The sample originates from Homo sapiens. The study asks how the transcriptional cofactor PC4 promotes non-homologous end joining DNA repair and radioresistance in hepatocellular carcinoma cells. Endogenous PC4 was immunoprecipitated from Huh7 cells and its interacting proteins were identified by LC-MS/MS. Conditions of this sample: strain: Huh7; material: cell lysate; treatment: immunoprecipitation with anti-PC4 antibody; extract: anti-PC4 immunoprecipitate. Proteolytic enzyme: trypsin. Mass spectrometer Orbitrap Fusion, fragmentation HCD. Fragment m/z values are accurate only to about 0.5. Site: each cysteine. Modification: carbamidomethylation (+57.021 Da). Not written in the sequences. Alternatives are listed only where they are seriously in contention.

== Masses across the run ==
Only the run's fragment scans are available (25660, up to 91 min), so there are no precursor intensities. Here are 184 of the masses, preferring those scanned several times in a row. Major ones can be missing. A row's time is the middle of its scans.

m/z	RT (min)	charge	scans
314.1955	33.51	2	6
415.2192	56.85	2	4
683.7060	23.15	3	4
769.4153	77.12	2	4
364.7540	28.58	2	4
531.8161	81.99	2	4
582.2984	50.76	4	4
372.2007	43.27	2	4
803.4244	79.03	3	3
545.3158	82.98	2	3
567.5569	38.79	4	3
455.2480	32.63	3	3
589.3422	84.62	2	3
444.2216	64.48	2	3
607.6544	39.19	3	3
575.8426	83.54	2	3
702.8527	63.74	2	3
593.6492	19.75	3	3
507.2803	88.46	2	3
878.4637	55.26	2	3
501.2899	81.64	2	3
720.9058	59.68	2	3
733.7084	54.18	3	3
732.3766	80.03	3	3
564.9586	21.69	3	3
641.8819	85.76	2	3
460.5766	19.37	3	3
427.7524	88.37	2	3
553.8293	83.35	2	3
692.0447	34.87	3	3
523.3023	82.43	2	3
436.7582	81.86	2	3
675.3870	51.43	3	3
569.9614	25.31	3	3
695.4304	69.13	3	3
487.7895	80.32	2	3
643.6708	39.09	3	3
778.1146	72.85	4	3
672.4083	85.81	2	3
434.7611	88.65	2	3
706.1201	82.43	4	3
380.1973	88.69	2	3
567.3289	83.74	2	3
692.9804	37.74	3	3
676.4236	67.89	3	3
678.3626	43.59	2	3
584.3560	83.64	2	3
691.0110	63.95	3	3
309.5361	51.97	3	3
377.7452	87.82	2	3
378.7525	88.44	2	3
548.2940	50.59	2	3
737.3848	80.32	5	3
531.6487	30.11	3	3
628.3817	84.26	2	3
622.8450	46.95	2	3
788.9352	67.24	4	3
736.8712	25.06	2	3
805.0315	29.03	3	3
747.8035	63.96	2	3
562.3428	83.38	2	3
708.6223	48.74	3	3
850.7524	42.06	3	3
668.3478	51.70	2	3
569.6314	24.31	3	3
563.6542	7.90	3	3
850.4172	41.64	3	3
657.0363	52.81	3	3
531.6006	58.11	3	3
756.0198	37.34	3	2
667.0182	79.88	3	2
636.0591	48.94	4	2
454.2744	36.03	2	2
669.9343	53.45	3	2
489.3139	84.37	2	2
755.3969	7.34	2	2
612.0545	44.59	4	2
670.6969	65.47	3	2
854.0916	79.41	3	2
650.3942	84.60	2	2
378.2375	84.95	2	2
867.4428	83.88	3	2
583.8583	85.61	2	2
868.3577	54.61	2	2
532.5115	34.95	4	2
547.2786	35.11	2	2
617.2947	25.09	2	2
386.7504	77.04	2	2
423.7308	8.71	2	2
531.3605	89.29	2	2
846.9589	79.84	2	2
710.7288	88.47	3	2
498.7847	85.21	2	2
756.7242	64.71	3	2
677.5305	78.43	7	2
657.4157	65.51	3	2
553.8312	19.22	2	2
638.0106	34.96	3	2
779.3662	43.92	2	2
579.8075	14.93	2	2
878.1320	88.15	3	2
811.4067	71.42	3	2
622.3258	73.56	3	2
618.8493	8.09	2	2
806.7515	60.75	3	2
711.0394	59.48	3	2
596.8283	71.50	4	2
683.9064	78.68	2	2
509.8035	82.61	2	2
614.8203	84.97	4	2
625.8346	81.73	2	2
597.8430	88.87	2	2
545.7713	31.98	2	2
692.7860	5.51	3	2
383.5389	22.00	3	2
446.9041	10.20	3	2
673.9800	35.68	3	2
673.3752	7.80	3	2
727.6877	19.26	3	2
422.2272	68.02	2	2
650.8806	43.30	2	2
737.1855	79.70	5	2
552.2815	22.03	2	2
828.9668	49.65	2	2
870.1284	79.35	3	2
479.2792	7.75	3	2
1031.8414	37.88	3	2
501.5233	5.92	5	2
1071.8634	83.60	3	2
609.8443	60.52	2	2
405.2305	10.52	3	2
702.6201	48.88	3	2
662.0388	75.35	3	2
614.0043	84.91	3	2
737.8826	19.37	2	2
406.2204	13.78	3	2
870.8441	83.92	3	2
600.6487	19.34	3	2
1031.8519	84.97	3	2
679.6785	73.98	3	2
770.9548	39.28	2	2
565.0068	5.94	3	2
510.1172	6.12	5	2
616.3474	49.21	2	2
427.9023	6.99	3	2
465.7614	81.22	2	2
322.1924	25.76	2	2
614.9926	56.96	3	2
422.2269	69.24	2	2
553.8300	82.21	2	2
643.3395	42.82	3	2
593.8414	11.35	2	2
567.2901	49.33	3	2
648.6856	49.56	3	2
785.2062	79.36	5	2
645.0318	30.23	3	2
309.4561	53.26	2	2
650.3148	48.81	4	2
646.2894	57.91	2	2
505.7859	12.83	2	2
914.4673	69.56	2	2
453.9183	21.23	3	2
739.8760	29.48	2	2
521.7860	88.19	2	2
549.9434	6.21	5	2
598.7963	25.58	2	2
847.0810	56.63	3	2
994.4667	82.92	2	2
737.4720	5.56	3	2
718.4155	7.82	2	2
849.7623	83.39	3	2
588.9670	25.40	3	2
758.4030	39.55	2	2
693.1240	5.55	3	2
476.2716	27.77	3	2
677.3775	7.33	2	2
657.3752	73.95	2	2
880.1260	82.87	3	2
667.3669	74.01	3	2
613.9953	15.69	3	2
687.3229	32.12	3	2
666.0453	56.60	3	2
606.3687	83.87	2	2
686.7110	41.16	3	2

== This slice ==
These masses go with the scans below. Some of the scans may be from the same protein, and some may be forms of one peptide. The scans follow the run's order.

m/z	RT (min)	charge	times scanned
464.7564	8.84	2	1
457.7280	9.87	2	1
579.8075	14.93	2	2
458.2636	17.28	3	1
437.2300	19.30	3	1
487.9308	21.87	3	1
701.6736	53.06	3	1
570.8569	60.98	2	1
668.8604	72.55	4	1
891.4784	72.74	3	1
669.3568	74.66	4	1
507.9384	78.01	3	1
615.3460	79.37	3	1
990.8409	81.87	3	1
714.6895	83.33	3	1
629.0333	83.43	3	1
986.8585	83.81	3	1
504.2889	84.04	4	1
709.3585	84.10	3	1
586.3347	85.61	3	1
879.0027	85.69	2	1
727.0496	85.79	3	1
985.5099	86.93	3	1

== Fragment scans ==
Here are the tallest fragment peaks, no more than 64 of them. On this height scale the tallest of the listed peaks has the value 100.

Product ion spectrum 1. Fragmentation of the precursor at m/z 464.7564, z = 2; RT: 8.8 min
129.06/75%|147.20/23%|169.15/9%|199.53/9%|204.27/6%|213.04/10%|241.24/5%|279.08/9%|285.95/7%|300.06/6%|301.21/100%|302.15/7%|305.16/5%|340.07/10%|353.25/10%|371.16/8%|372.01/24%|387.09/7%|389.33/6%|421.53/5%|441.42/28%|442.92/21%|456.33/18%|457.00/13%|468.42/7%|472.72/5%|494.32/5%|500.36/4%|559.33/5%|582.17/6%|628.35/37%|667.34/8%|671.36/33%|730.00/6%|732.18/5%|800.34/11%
Call: KELDAAPGK
How sure: confident, 99%
Source protein: Protein SDA1 homolog (SDAD1, Q9NVU7)
Marked peaks:
m/z 129.06: y1-H2O
m/z 147.20: y1
m/z 204.27: y2
m/z 241.24: b2-NH3
m/z 279.08: b5²⁺
m/z 301.21: y3
m/z 353.25: b3-H2O
m/z 371.16: b3
m/z 372.01: y4
m/z 628.35: b6
m/z 671.36: y7
m/z 800.34: y8

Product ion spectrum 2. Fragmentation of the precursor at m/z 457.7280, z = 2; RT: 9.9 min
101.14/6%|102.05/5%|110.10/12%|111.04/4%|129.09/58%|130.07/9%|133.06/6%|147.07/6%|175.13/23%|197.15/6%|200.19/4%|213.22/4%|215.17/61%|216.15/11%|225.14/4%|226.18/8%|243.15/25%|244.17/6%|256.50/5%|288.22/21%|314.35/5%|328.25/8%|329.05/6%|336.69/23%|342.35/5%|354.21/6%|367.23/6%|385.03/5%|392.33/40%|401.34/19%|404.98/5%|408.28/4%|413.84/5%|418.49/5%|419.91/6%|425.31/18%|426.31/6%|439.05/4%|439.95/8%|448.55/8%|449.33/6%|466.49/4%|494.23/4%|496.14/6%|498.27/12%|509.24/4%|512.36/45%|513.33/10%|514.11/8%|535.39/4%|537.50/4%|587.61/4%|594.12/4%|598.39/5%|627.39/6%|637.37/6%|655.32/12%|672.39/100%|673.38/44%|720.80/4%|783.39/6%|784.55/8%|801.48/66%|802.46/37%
Call: IECSHIR
How sure: confident, 99%
Source protein: Nucleolar protein 16 (NOP16, Q9Y3C1)
Marked peaks:
m/z 110.10: Imm-H
m/z 175.13: y1
m/z 215.17: a2
m/z 225.14: b2-H2O
m/z 243.15: b2
m/z 288.22: y2
m/z 336.69: y5²⁺
m/z 392.33: y6-H2O²⁺
m/z 401.34: y6²⁺
m/z 408.28: y3-NH3
m/z 425.31: y3
m/z 426.31: y3 iso1
m/z 494.23: y4-H2O
m/z 512.36: y4
m/z 513.33: y4 iso1
m/z 627.39: b5
m/z 655.32: y5-NH3
m/z 672.39: y5
m/z 673.38: y5 iso1
m/z 783.39: y6-H2O
m/z 801.48: y6
m/z 802.46: y6 iso1

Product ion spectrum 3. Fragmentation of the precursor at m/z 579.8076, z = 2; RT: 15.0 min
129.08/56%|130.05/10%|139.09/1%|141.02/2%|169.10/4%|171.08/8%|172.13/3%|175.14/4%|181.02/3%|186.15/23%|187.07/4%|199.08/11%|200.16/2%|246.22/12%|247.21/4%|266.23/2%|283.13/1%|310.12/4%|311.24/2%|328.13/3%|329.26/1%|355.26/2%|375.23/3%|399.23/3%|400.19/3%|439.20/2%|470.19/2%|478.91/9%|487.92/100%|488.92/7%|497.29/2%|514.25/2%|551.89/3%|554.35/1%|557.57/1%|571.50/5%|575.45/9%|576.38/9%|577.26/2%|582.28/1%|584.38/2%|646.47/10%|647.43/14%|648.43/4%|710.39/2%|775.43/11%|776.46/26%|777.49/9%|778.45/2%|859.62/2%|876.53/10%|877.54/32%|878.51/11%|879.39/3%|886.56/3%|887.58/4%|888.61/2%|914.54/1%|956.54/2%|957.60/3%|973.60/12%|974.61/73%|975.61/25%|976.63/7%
Call: GKPTEASIEAR
How sure: confident, 99%
Source protein: Protein SDA1 homolog (SDAD1, Q9NVU7)
Marked peaks:
m/z 169.10: b2-NH3
m/z 175.14: y1
m/z 186.15: b2
m/z 246.22: y2
m/z 266.23: b3-NH3
m/z 375.23: y3
m/z 575.45: y5
m/z 584.38: b6
m/z 646.47: y6
m/z 775.43: y7
m/z 876.53: y8
m/z 973.60: y9

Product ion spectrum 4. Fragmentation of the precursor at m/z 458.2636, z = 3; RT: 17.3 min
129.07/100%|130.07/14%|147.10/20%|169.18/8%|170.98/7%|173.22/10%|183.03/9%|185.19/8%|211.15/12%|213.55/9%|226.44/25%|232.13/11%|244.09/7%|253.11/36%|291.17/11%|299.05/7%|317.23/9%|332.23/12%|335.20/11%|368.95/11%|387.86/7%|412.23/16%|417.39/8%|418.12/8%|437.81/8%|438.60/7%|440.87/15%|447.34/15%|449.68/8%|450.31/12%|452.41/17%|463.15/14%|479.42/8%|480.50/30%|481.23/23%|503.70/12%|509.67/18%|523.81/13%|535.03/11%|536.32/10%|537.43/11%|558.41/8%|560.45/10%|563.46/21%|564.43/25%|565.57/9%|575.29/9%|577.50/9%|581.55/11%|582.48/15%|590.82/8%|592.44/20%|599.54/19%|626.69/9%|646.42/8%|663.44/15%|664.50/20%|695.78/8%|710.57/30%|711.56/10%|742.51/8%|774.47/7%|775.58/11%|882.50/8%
Call: IRPLTEAEKSTK
How sure: confident, 99%
Source protein: Nucleolar complex protein 3 homolog (NOC3L, Q8WTT2)
Marked peaks:
m/z 129.07: y1-H2O
m/z 147.10: y1
m/z 253.11: b2-NH3
m/z 317.23: y3-H2O
m/z 332.23: y6²⁺
m/z 335.20: y3
m/z 387.86: y7-H2O²⁺
m/z 480.50: b4
m/z 563.46: b10²⁺ or b5-H2O
m/z 564.43: b5-NH3
m/z 565.57: b5-NH3 iso1
m/z 581.55: b5
m/z 592.44: y5
m/z 663.44: y6
m/z 710.57: b6
m/z 711.56: b6 iso1
m/z 774.47: y7-H2O

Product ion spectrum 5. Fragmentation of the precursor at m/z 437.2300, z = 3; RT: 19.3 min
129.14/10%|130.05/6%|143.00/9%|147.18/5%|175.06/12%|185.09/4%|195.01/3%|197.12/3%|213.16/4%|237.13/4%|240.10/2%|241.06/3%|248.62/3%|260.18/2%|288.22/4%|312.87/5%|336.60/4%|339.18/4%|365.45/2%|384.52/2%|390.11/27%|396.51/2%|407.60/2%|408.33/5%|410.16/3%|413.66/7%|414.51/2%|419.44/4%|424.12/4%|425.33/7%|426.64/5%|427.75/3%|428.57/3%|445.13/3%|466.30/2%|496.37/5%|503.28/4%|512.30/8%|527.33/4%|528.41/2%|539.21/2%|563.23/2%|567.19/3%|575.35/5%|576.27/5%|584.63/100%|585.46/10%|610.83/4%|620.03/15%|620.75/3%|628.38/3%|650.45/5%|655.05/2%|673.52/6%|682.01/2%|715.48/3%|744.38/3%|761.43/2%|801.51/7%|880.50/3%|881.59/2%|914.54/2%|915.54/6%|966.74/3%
Against scan 2, the neutral mass is about 395.23 Da heavier. The peaks in common include that scan's y1, y2, y3, y4 and y6.
Call: AAPRIECSHIR
How sure: confident, 99%
Source protein: Nucleolar protein 16 (NOP16, Q9Y3C1)
Marked peaks:
m/z 143.00: b2
m/z 175.06: y1
m/z 240.10: b3
m/z 288.22: y2
m/z 390.11: y9³⁺
m/z 425.33: y3
m/z 512.30: y4
m/z 584.63: y9²⁺
m/z 620.03: y10²⁺
m/z 801.51: y6
m/z 914.54: y7

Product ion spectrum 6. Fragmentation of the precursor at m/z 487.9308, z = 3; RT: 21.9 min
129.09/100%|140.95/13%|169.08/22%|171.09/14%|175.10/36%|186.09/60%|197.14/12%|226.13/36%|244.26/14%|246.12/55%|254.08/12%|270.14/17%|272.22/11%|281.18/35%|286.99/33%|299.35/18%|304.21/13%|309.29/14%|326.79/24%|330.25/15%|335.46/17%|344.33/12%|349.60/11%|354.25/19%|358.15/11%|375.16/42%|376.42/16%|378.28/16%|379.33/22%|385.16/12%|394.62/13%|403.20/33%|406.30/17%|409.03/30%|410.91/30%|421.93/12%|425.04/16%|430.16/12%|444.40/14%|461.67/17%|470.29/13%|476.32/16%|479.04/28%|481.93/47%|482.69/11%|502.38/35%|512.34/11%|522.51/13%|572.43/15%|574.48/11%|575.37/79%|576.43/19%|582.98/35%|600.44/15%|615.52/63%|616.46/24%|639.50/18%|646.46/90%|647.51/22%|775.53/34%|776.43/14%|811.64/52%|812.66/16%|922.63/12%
Compared with scan 3, this peptide measures about 303.17 Da heavier. Recurring here: scan 3's y1, y2, y3, y5, y6 and y7.
Call: FRGKPTEASIEAR
How sure: confident, 99%
Source protein: Protein SDA1 homolog (SDAD1, Q9NVU7)
Marked peaks:
m/z 175.10: y1
m/z 246.12: y2
m/z 304.21: b2
m/z 358.15: y3-NH3
m/z 375.16: y3
m/z 409.03: b7²⁺
m/z 444.40: b8²⁺
m/z 470.29: y4-H2O
m/z 481.93: p-H2O³⁺
m/z 575.37: y5
m/z 576.43: y5 iso1
m/z 646.46: y6
m/z 647.51: y6 iso1
m/z 775.53: y7
m/z 776.43: y7 iso1

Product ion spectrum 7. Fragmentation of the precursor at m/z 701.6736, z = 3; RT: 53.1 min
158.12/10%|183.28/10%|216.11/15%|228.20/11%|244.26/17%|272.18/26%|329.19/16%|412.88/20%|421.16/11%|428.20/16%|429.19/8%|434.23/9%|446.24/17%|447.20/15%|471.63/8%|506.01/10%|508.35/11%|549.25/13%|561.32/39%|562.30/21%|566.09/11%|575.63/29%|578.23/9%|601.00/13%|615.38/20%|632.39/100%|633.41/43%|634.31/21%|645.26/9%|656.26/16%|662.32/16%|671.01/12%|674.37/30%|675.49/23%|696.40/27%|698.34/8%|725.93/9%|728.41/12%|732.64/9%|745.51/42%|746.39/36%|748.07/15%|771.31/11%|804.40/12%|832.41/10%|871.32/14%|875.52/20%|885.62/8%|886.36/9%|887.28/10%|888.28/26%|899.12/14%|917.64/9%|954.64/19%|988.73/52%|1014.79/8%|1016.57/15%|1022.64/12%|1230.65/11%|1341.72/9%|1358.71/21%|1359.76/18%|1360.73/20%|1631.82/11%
Call: unidentified

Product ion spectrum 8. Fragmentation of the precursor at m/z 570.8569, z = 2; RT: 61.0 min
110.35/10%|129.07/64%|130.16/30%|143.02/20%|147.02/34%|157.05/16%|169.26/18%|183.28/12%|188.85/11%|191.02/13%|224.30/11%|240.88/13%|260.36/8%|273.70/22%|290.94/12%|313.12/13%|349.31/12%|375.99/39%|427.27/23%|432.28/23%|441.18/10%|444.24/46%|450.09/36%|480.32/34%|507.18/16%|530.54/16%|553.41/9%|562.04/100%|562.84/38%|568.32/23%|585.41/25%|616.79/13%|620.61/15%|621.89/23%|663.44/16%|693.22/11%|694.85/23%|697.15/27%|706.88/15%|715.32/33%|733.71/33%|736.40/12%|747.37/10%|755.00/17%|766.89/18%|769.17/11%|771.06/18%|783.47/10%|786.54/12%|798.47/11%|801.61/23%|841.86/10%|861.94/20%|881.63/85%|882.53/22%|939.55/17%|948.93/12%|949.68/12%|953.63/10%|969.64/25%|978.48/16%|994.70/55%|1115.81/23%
Call: QLALRDALLK
How sure: confident, 98%
Source protein: Protein SDA1 homolog (SDAD1, Q9NVU7)
Marked peaks:
m/z 129.07: y1-H2O
m/z 147.02: y1
m/z 260.36: y2
m/z 313.12: b3
m/z 349.31: b6²⁺ or y6-H2O²⁺
m/z 427.27: y4-NH3
m/z 444.24: y4
m/z 450.09: y8²⁺
m/z 562.04: p-H2O²⁺
m/z 697.15: b6
m/z 715.32: y6
m/z 881.63: b8
m/z 882.53: b8 iso1
m/z 994.70: b9

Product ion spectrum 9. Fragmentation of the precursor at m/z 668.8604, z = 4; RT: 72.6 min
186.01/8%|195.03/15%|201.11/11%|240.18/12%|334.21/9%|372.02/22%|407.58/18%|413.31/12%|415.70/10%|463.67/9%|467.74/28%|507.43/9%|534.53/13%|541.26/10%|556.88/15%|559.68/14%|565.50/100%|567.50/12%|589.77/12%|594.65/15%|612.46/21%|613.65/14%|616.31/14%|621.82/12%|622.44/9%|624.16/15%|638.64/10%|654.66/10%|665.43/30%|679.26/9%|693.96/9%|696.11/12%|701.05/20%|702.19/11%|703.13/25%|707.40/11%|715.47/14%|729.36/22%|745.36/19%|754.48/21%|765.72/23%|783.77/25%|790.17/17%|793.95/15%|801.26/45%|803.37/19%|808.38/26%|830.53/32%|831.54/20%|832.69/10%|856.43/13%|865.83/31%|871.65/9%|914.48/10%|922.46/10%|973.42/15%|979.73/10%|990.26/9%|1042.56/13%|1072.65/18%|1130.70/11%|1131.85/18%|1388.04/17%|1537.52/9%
Call: KPYVLNDLEAEASLPEKKGNTLSR
How sure: fairly confident, 90%
Source protein: Nucleolar protein 16 (NOP16, Q9Y3C1)
Marked peaks:
m/z 195.03: b3²⁺
m/z 415.70: b7²⁺
m/z 467.74: y13³⁺
m/z 534.53: y15³⁺
m/z 565.50: y10²⁺
m/z 621.82: y11²⁺
m/z 665.43: y12²⁺
m/z 701.05: y13²⁺
m/z 715.47: b6
m/z 729.36: y20³⁺
m/z 765.72: y14²⁺
m/z 801.26: y15²⁺
m/z 830.53: b7
m/z 831.54: b7 iso1
m/z 865.83: y16²⁺
m/z 922.46: y17²⁺
m/z 979.73: y18²⁺
m/z 1072.65: b9

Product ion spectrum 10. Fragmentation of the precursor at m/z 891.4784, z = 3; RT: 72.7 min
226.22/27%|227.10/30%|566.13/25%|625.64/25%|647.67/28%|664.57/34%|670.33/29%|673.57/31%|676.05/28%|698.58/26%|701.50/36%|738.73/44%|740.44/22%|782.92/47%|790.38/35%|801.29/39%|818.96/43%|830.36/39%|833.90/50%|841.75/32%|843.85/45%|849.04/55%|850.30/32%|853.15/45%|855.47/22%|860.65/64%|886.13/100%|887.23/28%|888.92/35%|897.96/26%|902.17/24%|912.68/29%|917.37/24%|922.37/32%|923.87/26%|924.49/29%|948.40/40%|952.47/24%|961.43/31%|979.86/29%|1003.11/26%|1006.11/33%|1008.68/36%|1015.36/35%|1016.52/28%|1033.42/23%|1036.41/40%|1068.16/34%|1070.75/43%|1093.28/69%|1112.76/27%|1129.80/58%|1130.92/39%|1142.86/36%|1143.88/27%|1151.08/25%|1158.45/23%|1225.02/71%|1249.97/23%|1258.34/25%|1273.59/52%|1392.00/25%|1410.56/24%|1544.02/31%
Same neutral mass as scan 9, at another charge and at about the same time. Shared peaks include scan 9's b7, y15²⁺, y17²⁺ and y18²⁺.
Call: KPYVLNDLEAEASLPEKKGNTLSR
How sure: fairly confident, 90%
Source protein: Nucleolar protein 16 (NOP16, Q9Y3C1)
Marked peaks:
m/z 226.22: b2
m/z 676.05: b18³⁺
m/z 801.29: y15²⁺
m/z 830.36: b7
m/z 849.04: y23³⁺
m/z 922.37: y17²⁺
m/z 979.86: y18²⁺
m/z 1033.42: b19-H2O²⁺ or b19-NH3²⁺
m/z 1036.41: y19²⁺
m/z 1093.28: y20²⁺
m/z 1129.80: y10
m/z 1130.92: y10 iso1
m/z 1142.86: y21²⁺
m/z 1249.97: b23²⁺

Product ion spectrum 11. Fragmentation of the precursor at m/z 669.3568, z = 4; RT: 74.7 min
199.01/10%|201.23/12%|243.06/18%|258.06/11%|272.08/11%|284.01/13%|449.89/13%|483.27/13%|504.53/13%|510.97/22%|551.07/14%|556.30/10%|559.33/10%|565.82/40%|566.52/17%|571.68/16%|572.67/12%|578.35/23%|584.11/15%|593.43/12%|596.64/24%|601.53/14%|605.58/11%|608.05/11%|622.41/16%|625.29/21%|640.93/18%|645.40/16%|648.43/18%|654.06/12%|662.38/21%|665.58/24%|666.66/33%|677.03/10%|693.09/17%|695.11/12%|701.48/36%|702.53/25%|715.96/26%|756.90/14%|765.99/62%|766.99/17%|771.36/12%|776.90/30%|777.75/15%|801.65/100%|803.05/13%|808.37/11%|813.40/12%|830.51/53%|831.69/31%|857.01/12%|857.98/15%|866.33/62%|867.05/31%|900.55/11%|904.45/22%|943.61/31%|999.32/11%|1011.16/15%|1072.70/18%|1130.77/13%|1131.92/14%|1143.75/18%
Call: KPYVLNDLEAEASLPEKKGN(+0.98)TLSR isolated at M+1
How sure: fairly confident, 90%
Source protein: Nucleolar protein 16 (NOP16, Q9Y3C1)
Marked peaks:
m/z 565.82: y10²⁺
m/z 601.53: b5
m/z 622.41: y11²⁺
m/z 648.43: y6
m/z 654.06: y18³⁺
m/z 701.48: y13²⁺
m/z 715.96: b13²⁺
m/z 765.99: y14²⁺
m/z 801.65: y15²⁺
m/z 830.51: b7
m/z 831.69: b7 iso1
m/z 866.33: y16²⁺
m/z 943.61: b8
m/z 1072.70: b9
m/z 1130.77: y10

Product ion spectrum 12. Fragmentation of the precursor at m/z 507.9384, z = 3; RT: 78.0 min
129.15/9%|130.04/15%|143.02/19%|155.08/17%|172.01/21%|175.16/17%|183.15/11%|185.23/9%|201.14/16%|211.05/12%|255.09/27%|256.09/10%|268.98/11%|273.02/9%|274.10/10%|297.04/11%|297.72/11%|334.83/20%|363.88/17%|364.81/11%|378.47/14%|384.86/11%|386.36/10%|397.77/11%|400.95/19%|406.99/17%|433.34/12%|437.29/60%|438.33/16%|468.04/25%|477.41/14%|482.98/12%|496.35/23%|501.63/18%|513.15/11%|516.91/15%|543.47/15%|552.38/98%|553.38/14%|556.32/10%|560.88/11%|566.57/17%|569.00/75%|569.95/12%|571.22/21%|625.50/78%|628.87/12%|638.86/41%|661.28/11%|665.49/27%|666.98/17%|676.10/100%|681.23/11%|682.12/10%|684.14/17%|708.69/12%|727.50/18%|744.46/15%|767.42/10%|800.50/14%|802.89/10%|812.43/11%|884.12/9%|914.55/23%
Call: GNTLSRDLIDYVR
How sure: confident, 99%
Source protein: Nucleolar protein 16 (NOP16, Q9Y3C1)
Marked peaks:
m/z 155.08: b2-NH3
m/z 172.01: b2
m/z 175.16: y1
m/z 273.02: b3
m/z 274.10: y2
m/z 386.36: b4
m/z 437.29: y3
m/z 438.33: y3 iso1
m/z 543.47: b10²⁺
m/z 552.38: y4
m/z 553.38: y4 iso1
m/z 569.00: y9²⁺
m/z 625.50: y10²⁺
m/z 665.49: y5
m/z 676.10: y11²⁺
m/z 744.46: b7

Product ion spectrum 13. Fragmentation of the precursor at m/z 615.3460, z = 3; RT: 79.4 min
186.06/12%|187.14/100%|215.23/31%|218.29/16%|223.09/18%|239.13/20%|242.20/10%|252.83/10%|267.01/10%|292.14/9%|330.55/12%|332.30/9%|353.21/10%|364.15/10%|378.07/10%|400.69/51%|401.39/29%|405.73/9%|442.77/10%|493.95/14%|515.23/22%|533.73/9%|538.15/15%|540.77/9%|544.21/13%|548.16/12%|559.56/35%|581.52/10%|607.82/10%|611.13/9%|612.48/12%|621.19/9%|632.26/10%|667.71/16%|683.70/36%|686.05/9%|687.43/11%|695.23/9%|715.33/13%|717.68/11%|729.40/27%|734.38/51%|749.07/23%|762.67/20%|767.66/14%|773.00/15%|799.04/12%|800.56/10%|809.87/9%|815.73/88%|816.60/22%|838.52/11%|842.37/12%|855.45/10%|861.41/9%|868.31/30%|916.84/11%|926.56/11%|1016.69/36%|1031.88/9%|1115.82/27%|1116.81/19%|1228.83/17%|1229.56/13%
Call: TLYTHIVTDIKNINAK
How sure: confident, 99%
Source protein: Protein SDA1 homolog (SDAD1, Q9NVU7)
Marked peaks:
m/z 187.14: a2
m/z 215.23: b2
m/z 218.29: y2
m/z 332.30: y3
m/z 559.56: y5
m/z 683.70: y12²⁺
m/z 687.43: y6
m/z 729.40: b6
m/z 734.38: y13²⁺
m/z 800.56: y7
m/z 815.73: y14²⁺
m/z 1016.69: y9
m/z 1115.82: y10
m/z 1116.81: y10 iso1
m/z 1228.83: y11

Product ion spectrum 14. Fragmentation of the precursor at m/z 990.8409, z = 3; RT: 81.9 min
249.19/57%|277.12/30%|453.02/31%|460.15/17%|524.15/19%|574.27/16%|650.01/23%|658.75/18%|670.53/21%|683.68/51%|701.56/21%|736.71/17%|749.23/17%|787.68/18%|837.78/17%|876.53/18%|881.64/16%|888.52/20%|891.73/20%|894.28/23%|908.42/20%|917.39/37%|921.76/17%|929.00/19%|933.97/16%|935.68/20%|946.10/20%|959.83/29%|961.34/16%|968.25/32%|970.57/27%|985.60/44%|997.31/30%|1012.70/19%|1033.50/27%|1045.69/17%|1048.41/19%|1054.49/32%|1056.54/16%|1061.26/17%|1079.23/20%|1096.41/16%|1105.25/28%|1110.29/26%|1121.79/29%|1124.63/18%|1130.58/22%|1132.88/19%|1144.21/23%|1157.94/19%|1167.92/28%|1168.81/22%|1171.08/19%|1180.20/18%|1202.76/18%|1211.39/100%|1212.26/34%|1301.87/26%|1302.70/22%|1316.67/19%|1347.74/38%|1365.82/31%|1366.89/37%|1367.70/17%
Call: YLSSVSSQETQGGPLAPM(+15.99)TGTIEKVFVK
How sure: tentative, 60%
Source protein: Methylcrotonoyl-CoA carboxylase subunit alpha, mitochondrial (MCCC1, Q96RQ3), if the peptide is right
Marked peaks:
m/z 249.19: a2
m/z 277.12: b2
m/z 683.68: y12²⁺
m/z 1121.79: y10
m/z 1167.92: y22²⁺
m/z 1211.39: y23²⁺
m/z 1347.74: y26²⁺
m/z 1365.82: y12

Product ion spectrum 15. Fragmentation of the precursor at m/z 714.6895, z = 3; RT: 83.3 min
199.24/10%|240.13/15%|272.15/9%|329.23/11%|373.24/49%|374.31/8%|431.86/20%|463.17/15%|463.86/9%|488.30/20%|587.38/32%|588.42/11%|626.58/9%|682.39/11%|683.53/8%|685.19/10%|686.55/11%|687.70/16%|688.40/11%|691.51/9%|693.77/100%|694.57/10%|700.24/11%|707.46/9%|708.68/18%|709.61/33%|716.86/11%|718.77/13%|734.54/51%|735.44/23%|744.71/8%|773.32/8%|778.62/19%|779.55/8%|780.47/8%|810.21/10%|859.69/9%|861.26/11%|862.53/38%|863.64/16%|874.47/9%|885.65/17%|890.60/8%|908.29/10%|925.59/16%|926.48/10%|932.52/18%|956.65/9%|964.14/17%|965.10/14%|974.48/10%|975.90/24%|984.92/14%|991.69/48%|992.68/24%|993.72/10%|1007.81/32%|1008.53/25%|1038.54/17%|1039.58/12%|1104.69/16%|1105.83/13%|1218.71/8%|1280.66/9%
Call: KSFNDDAM(+15.99)LIEKFVDTPR
How sure: confident, 99%
Source protein: Methylcrotonoyl-CoA carboxylase subunit alpha, mitochondrial (MCCC1, Q96RQ3)
Marked peaks:
m/z 272.15: y2
m/z 373.24: y3
m/z 374.31: y3 iso1
m/z 431.86: y7²⁺
m/z 463.17: b8²⁺
m/z 488.30: y4
m/z 587.38: y5
m/z 588.42: y5 iso1
m/z 707.46: b6
m/z 709.61: y12-H2O²⁺
m/z 718.77: y12²⁺
m/z 734.54: y6
m/z 735.44: y6 iso1
m/z 778.62: b13²⁺
m/z 862.53: y7
m/z 863.64: y7 iso1
m/z 885.65: b15²⁺
m/z 890.60: y15²⁺
m/z 925.59: b8
m/z 926.48: b8 iso1
m/z 964.14: y16²⁺
m/z 991.69: y8
m/z 992.68: y8 iso1
m/z 1007.81: y17²⁺
m/z 1038.54: b9
m/z 1039.58: b9 iso1
m/z 1104.69: y9
m/z 1105.83: y9 iso1
m/z 1280.66: b11

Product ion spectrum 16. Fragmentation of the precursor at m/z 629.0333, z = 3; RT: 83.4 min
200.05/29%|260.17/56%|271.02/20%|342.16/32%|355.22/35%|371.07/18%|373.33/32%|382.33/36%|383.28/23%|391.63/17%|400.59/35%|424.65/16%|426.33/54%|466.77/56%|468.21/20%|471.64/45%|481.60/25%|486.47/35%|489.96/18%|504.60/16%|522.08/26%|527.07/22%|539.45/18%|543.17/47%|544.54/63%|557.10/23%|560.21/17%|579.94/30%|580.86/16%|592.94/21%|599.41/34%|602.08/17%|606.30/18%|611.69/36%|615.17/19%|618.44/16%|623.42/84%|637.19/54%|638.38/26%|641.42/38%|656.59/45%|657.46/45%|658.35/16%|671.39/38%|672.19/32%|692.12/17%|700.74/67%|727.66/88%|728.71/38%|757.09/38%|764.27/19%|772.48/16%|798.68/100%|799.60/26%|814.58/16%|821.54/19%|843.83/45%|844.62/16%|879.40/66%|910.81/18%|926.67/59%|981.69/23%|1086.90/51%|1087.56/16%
Call: KAAAKESLCQAALGLILK
How sure: confident, 99%
Source protein: Methylcrotonoyl-CoA carboxylase subunit alpha, mitochondrial (MCCC1, Q96RQ3)
Marked peaks:
m/z 260.17: y2
m/z 373.33: y3
m/z 400.59: b8²⁺
m/z 486.47: y4
m/z 544.54: b10²⁺
m/z 579.94: b11²⁺
m/z 599.41: b6
m/z 623.42: p-H2O³⁺
m/z 656.59: y6
m/z 700.74: b14²⁺
m/z 727.66: y7
m/z 728.71: y7 iso1
m/z 757.09: b15²⁺
m/z 772.48: y14²⁺
m/z 798.68: y8
m/z 843.83: y16²⁺
m/z 879.40: y17²⁺
m/z 926.67: y9
m/z 1087.56: b10

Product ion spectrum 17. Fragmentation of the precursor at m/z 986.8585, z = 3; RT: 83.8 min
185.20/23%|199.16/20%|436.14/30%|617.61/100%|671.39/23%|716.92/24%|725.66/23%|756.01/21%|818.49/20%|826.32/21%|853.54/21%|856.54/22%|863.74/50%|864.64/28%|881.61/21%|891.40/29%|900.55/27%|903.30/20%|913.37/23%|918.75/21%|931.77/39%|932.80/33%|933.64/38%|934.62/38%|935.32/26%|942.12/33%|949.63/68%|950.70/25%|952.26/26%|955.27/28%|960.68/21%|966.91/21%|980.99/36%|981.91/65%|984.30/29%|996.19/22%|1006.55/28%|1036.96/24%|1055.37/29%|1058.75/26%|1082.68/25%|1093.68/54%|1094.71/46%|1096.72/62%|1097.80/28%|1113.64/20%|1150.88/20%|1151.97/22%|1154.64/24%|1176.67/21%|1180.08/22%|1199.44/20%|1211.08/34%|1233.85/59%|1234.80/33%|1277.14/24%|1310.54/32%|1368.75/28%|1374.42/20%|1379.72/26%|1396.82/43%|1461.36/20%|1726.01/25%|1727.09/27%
Call: LVQQAGRQPDSPTALYHFNASLYLLR
How sure: fairly confident, 90%
Source protein: Myb-binding protein 1A (MYBBP1A, Q9BQG0)
Marked peaks:
m/z 185.20: a2
m/z 617.61: y10²⁺
m/z 725.66: b14²⁺
m/z 818.49: y7-NH3
m/z 853.54: a8 or b23³⁺
m/z 863.74: b16²⁺
m/z 881.61: b8
m/z 891.40: b24³⁺
m/z 933.64: y16²⁺
m/z 949.63: y8
m/z 950.70: y8 iso1
m/z 960.68: b9-H2O
m/z 980.99: p-H2O³⁺
m/z 1093.68: b10
m/z 1094.71: b10 iso1
m/z 1096.72: y9
m/z 1097.80: y9 iso1
m/z 1233.85: y10
m/z 1234.80: y10 iso1
m/z 1379.72: y11-NH3
m/z 1396.82: y11
m/z 1726.01: b16
m/z 1727.09: b16 iso1

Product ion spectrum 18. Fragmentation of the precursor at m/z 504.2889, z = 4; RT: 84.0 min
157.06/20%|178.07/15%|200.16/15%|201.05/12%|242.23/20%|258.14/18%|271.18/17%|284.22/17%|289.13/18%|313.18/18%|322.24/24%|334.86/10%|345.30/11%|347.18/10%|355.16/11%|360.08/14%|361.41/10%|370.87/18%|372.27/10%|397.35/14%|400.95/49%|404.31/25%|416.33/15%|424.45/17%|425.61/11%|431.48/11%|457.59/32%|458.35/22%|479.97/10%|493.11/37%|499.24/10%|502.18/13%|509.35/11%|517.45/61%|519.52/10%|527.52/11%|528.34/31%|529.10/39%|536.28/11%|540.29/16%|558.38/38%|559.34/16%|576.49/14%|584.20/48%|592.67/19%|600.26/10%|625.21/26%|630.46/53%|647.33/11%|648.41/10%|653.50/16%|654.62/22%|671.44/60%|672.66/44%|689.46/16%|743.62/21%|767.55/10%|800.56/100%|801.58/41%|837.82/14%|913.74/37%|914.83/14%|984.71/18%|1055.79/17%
Call: AAAKESLCQAALGLILKEK
How sure: confident, 99%
Source protein: Methylcrotonoyl-CoA carboxylase subunit alpha, mitochondrial (MCCC1, Q96RQ3)
Marked peaks:
m/z 400.95: y7²⁺
m/z 404.31: y3
m/z 416.33: b8²⁺
m/z 457.59: y8²⁺
m/z 493.11: y9²⁺
m/z 517.45: y4
m/z 528.34: y10²⁺
m/z 558.38: b6
m/z 559.34: b6 iso1
m/z 592.67: y11²⁺
m/z 630.46: y5
m/z 671.44: b7
m/z 743.62: y6
m/z 800.56: y7
m/z 801.58: y7 iso1
m/z 913.74: y8
m/z 914.83: y8 iso1
m/z 984.71: y9
m/z 1055.79: y10

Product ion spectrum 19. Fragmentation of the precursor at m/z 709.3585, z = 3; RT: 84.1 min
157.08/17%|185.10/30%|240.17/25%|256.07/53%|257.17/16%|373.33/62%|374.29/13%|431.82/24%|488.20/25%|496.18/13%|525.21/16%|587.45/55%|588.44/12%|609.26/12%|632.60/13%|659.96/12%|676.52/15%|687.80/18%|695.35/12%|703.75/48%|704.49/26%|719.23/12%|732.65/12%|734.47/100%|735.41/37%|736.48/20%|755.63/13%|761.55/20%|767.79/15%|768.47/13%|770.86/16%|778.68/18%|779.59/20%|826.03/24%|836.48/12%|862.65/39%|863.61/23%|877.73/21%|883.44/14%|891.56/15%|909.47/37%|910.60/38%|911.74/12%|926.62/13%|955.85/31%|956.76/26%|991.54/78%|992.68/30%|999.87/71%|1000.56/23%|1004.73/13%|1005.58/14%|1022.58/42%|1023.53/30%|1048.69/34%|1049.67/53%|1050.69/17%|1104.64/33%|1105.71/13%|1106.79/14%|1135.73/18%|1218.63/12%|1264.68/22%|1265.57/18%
Against scan 15, this peptide measures about 15.99 Da lighter. The peaks in common include that scan's y3, y4, y5, y6, y7, y7²⁺, y8 and y9. Moved by the same mass, divided by the ion's charge: scan 15's b8 to 909.47, b9 to 1022.58, b11 to 1264.68, b15²⁺ to 877.73, y16²⁺ to 955.85.
Call: KSFNDDAMLIEKFVDTPR
How sure: confident, 99%
Source protein: Methylcrotonoyl-CoA carboxylase subunit alpha, mitochondrial (MCCC1, Q96RQ3)
Marked peaks:
m/z 373.33: y3
m/z 374.29: y3 iso1
m/z 431.82: y7²⁺
m/z 488.20: y4
m/z 587.45: y5
m/z 588.44: y5 iso1
m/z 703.75: p-H2O³⁺
m/z 734.47: y6
m/z 735.41: y6 iso1
m/z 761.55: b13-H2O²⁺
m/z 862.65: y7
m/z 863.61: y7 iso1
m/z 877.73: b15²⁺
m/z 909.47: b8
m/z 955.85: y16²⁺
m/z 991.54: y8
m/z 992.68: y8 iso1
m/z 999.87: y17²⁺
m/z 1022.58: b9
m/z 1023.53: b9 iso1
m/z 1104.64: y9
m/z 1105.71: y9 iso1
m/z 1135.73: b10
m/z 1264.68: b11
m/z 1265.57: b11 iso1

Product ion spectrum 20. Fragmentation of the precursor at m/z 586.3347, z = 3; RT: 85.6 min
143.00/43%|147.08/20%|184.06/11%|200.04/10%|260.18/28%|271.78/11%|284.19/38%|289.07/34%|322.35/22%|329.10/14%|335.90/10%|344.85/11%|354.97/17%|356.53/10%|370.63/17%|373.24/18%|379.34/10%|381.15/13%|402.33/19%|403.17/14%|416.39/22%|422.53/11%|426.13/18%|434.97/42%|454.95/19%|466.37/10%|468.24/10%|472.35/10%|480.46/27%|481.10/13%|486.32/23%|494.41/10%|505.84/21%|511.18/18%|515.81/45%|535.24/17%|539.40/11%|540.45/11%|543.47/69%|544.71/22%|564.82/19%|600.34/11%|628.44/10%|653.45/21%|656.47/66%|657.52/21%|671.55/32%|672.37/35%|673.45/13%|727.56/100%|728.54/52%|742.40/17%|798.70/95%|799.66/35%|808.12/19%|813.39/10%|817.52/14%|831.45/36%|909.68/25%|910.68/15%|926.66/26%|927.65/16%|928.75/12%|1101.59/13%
Compared with scan 16, the neutral mass is about 128.10 Da lighter. Recurring here: scan 16's y2, y3, y4, y6, y7, y8 and y9. Shifted by that mass, divided by the ion's charge: scan 16's b10²⁺ to 480.46 (b9²⁺ here), b11²⁺ to 515.81 (b10²⁺ here).
Call: AAAKESLCQAALGLILK
How sure: confident, 99%
Source protein: Methylcrotonoyl-CoA carboxylase subunit alpha, mitochondrial (MCCC1, Q96RQ3)
Marked peaks:
m/z 143.00: b2
m/z 147.08: y1
m/z 260.18: y2
m/z 373.24: y3
m/z 416.39: b8²⁺
m/z 480.46: b9²⁺
m/z 486.32: y4
m/z 515.81: b10²⁺
m/z 543.47: y5
m/z 600.34: y11²⁺
m/z 653.45: b7-H2O
m/z 656.47: y6
m/z 657.52: y6 iso1
m/z 671.55: b7
m/z 727.56: y7
m/z 728.54: y7 iso1
m/z 798.70: y8
m/z 799.66: y8 iso1
m/z 808.12: y15²⁺
m/z 831.45: b8
m/z 926.66: y9
m/z 927.65: y9 iso1
m/z 1101.59: b11

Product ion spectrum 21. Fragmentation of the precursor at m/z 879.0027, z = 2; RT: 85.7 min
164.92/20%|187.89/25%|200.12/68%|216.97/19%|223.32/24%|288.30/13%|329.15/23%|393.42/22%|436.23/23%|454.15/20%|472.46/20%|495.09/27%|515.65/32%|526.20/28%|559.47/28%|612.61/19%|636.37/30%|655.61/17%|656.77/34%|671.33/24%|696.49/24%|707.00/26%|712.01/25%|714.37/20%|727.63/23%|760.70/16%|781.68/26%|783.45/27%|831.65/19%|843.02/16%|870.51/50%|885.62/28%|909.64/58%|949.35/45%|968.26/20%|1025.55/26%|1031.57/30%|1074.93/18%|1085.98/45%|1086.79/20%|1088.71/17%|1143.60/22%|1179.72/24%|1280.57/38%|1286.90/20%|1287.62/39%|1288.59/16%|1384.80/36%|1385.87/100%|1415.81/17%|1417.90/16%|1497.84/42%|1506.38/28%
The same neutral mass as scan 20, in a different charge state and at about the same time. Shared peaks include that scan's b7, b8, y6 and y7.
Call: AAAKESLCQAALGLILK
How sure: confident, 99%
Source protein: Methylcrotonoyl-CoA carboxylase subunit alpha, mitochondrial (MCCC1, Q96RQ3)
Marked peaks:
m/z 454.15: b5-NH3
m/z 636.37: b13²⁺
m/z 656.77: y6
m/z 671.33: b7
m/z 727.63: y7
m/z 831.65: b8
m/z 909.64: y9-NH3
m/z 1286.90: y12
m/z 1384.80: b14
m/z 1415.81: y13
m/z 1497.84: b15

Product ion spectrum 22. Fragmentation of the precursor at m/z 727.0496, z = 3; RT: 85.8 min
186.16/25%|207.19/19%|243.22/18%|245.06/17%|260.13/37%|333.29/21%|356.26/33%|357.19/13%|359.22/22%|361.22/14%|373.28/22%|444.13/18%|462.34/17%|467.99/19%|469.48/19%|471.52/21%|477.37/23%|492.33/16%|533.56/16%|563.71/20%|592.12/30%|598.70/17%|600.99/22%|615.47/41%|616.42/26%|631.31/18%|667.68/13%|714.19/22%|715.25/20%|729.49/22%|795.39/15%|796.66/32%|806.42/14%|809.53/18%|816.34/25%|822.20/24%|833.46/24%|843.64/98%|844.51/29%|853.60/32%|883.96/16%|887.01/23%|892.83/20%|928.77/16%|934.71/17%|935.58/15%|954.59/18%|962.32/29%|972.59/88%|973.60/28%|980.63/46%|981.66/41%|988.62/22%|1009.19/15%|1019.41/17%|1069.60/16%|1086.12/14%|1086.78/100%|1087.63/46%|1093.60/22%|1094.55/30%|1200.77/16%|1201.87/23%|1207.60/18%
Call: GKFLQGDSFLNEDLNQLIK
How sure: confident, 99%
Source protein: Nucleolar complex protein 3 homolog (NOC3L, Q8WTT2)
Marked peaks:
m/z 186.16: b2
m/z 243.22: y2-NH3
m/z 260.13: y2
m/z 333.29: b3
m/z 373.28: y3
m/z 615.47: y5
m/z 631.31: b6
m/z 729.49: b7-NH3
m/z 833.46: b8
m/z 843.64: y7
m/z 844.51: y7 iso1
m/z 954.59: y8-H2O
m/z 972.59: y8
m/z 973.60: y8 iso1
m/z 980.63: b9
m/z 1086.78: y9
m/z 1087.63: y9 iso1
m/z 1093.60: b10
m/z 1207.60: b11

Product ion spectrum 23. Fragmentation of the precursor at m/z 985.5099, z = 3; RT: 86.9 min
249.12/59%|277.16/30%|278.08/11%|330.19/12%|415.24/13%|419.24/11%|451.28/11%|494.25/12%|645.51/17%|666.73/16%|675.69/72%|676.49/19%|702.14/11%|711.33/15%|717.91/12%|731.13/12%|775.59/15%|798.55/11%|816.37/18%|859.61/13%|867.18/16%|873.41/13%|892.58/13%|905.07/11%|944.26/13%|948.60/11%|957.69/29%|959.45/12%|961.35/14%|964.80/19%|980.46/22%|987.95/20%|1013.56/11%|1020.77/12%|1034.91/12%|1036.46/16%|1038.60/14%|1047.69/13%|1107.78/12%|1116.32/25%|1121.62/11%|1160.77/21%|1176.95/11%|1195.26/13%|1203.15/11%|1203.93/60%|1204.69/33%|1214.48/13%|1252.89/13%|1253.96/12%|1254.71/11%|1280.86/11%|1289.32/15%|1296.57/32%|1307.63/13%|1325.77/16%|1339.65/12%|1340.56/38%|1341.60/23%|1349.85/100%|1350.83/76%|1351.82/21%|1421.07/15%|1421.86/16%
Call: YLSSVSSQETQGGPLAPMTGTIEKVFVK
How sure: confident, 99%
Source protein: Methylcrotonoyl-CoA carboxylase subunit alpha, mitochondrial (MCCC1, Q96RQ3)
Marked peaks:
m/z 249.12: a2
m/z 277.16: b2
m/z 451.28: b4
m/z 675.69: y12²⁺
m/z 711.33: b14²⁺ or y13²⁺
m/z 816.37: y15²⁺
m/z 873.41: y17²⁺
m/z 987.95: y19²⁺ or b20-H2O²⁺
m/z 1020.77: y9
m/z 1116.32: y21²⁺
m/z 1121.62: y10
m/z 1203.15: y23²⁺
m/z 1252.89: y11 or y24²⁺
m/z 1296.57: y25²⁺
m/z 1307.63: b13-NH3
m/z 1339.65: y26²⁺
m/z 1349.85: y12
m/z 1350.83: y12 iso1
m/z 1421.07: y13
m/z 1421.86: b14

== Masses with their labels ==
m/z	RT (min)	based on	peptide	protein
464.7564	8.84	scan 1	KELDAAPGK	SDAD1
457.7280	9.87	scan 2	IECSHIR	NOP16
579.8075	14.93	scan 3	GKPTEASIEAR	SDAD1
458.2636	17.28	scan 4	IRPLTEAEKSTK	NOC3L
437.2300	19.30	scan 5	AAPRIECSHIR	NOP16
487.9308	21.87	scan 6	FRGKPTEASIEAR	SDAD1
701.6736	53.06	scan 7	no label	-
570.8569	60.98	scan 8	QLALRDALLK	SDAD1
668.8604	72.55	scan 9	KPYVLNDLEAEASLPEKKGNTLSR	NOP16
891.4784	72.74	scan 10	KPYVLNDLEAEASLPEKKGNTLSR	NOP16
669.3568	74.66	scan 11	KPYVLNDLEAEASLPEKKGN(+0.98)TLSR isolated at M+1	NOP16
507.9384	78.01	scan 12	GNTLSRDLIDYVR	NOP16
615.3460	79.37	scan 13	TLYTHIVTDIKNINAK	SDAD1
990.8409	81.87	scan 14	YLSSVSSQETQGGPLAPM(+15.99)TGTIEKVFVK (uncertain)	MCCC1, if the peptide is right
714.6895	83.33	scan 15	KSFNDDAM(+15.99)LIEKFVDTPR	MCCC1
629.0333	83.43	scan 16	KAAAKESLCQAALGLILK	MCCC1
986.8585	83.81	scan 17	LVQQAGRQPDSPTALYHFNASLYLLR	MYBBP1A
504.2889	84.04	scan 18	AAAKESLCQAALGLILKEK	MCCC1
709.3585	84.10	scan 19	KSFNDDAMLIEKFVDTPR	MCCC1
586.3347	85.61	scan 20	AAAKESLCQAALGLILK	MCCC1
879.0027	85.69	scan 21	AAAKESLCQAALGLILK	MCCC1
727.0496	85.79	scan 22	GKFLQGDSFLNEDLNQLIK	NOC3L
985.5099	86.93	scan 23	YLSSVSSQETQGGPLAPMTGTIEKVFVK	MCCC1

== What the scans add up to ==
- Scans 1, 3, 6, 8 and 13: 5 peptides of Protein SDA1 homolog (SDAD1, Q9NVU7). These scans cover residues 136-151, 451-463, 566-574 and 672-681 of its 687 residues.
- Scans 2, 5, 9, 10, 11 and 12: 4 peptides of Nucleolar protein 16 (NOP16, Q9Y3C1). These scans cover residues 30-40 and 90-120 of its 178 residues.
- Scans 4 and 22: 2 peptides of Nucleolar complex protein 3 homolog (NOC3L, Q8WTT2). These scans cover residues 275-286 and 759-777 of its 800 residues.
- Scans 15, 16, 18, 19, 20, 21 and 23: 5 peptides of Methylcrotonoyl-CoA carboxylase subunit alpha, mitochondrial (MCCC1, Q96RQ3). These scans cover residues 237-254, 501-520 and 636-663 of its 725 residues. Scan 14 may belong here too.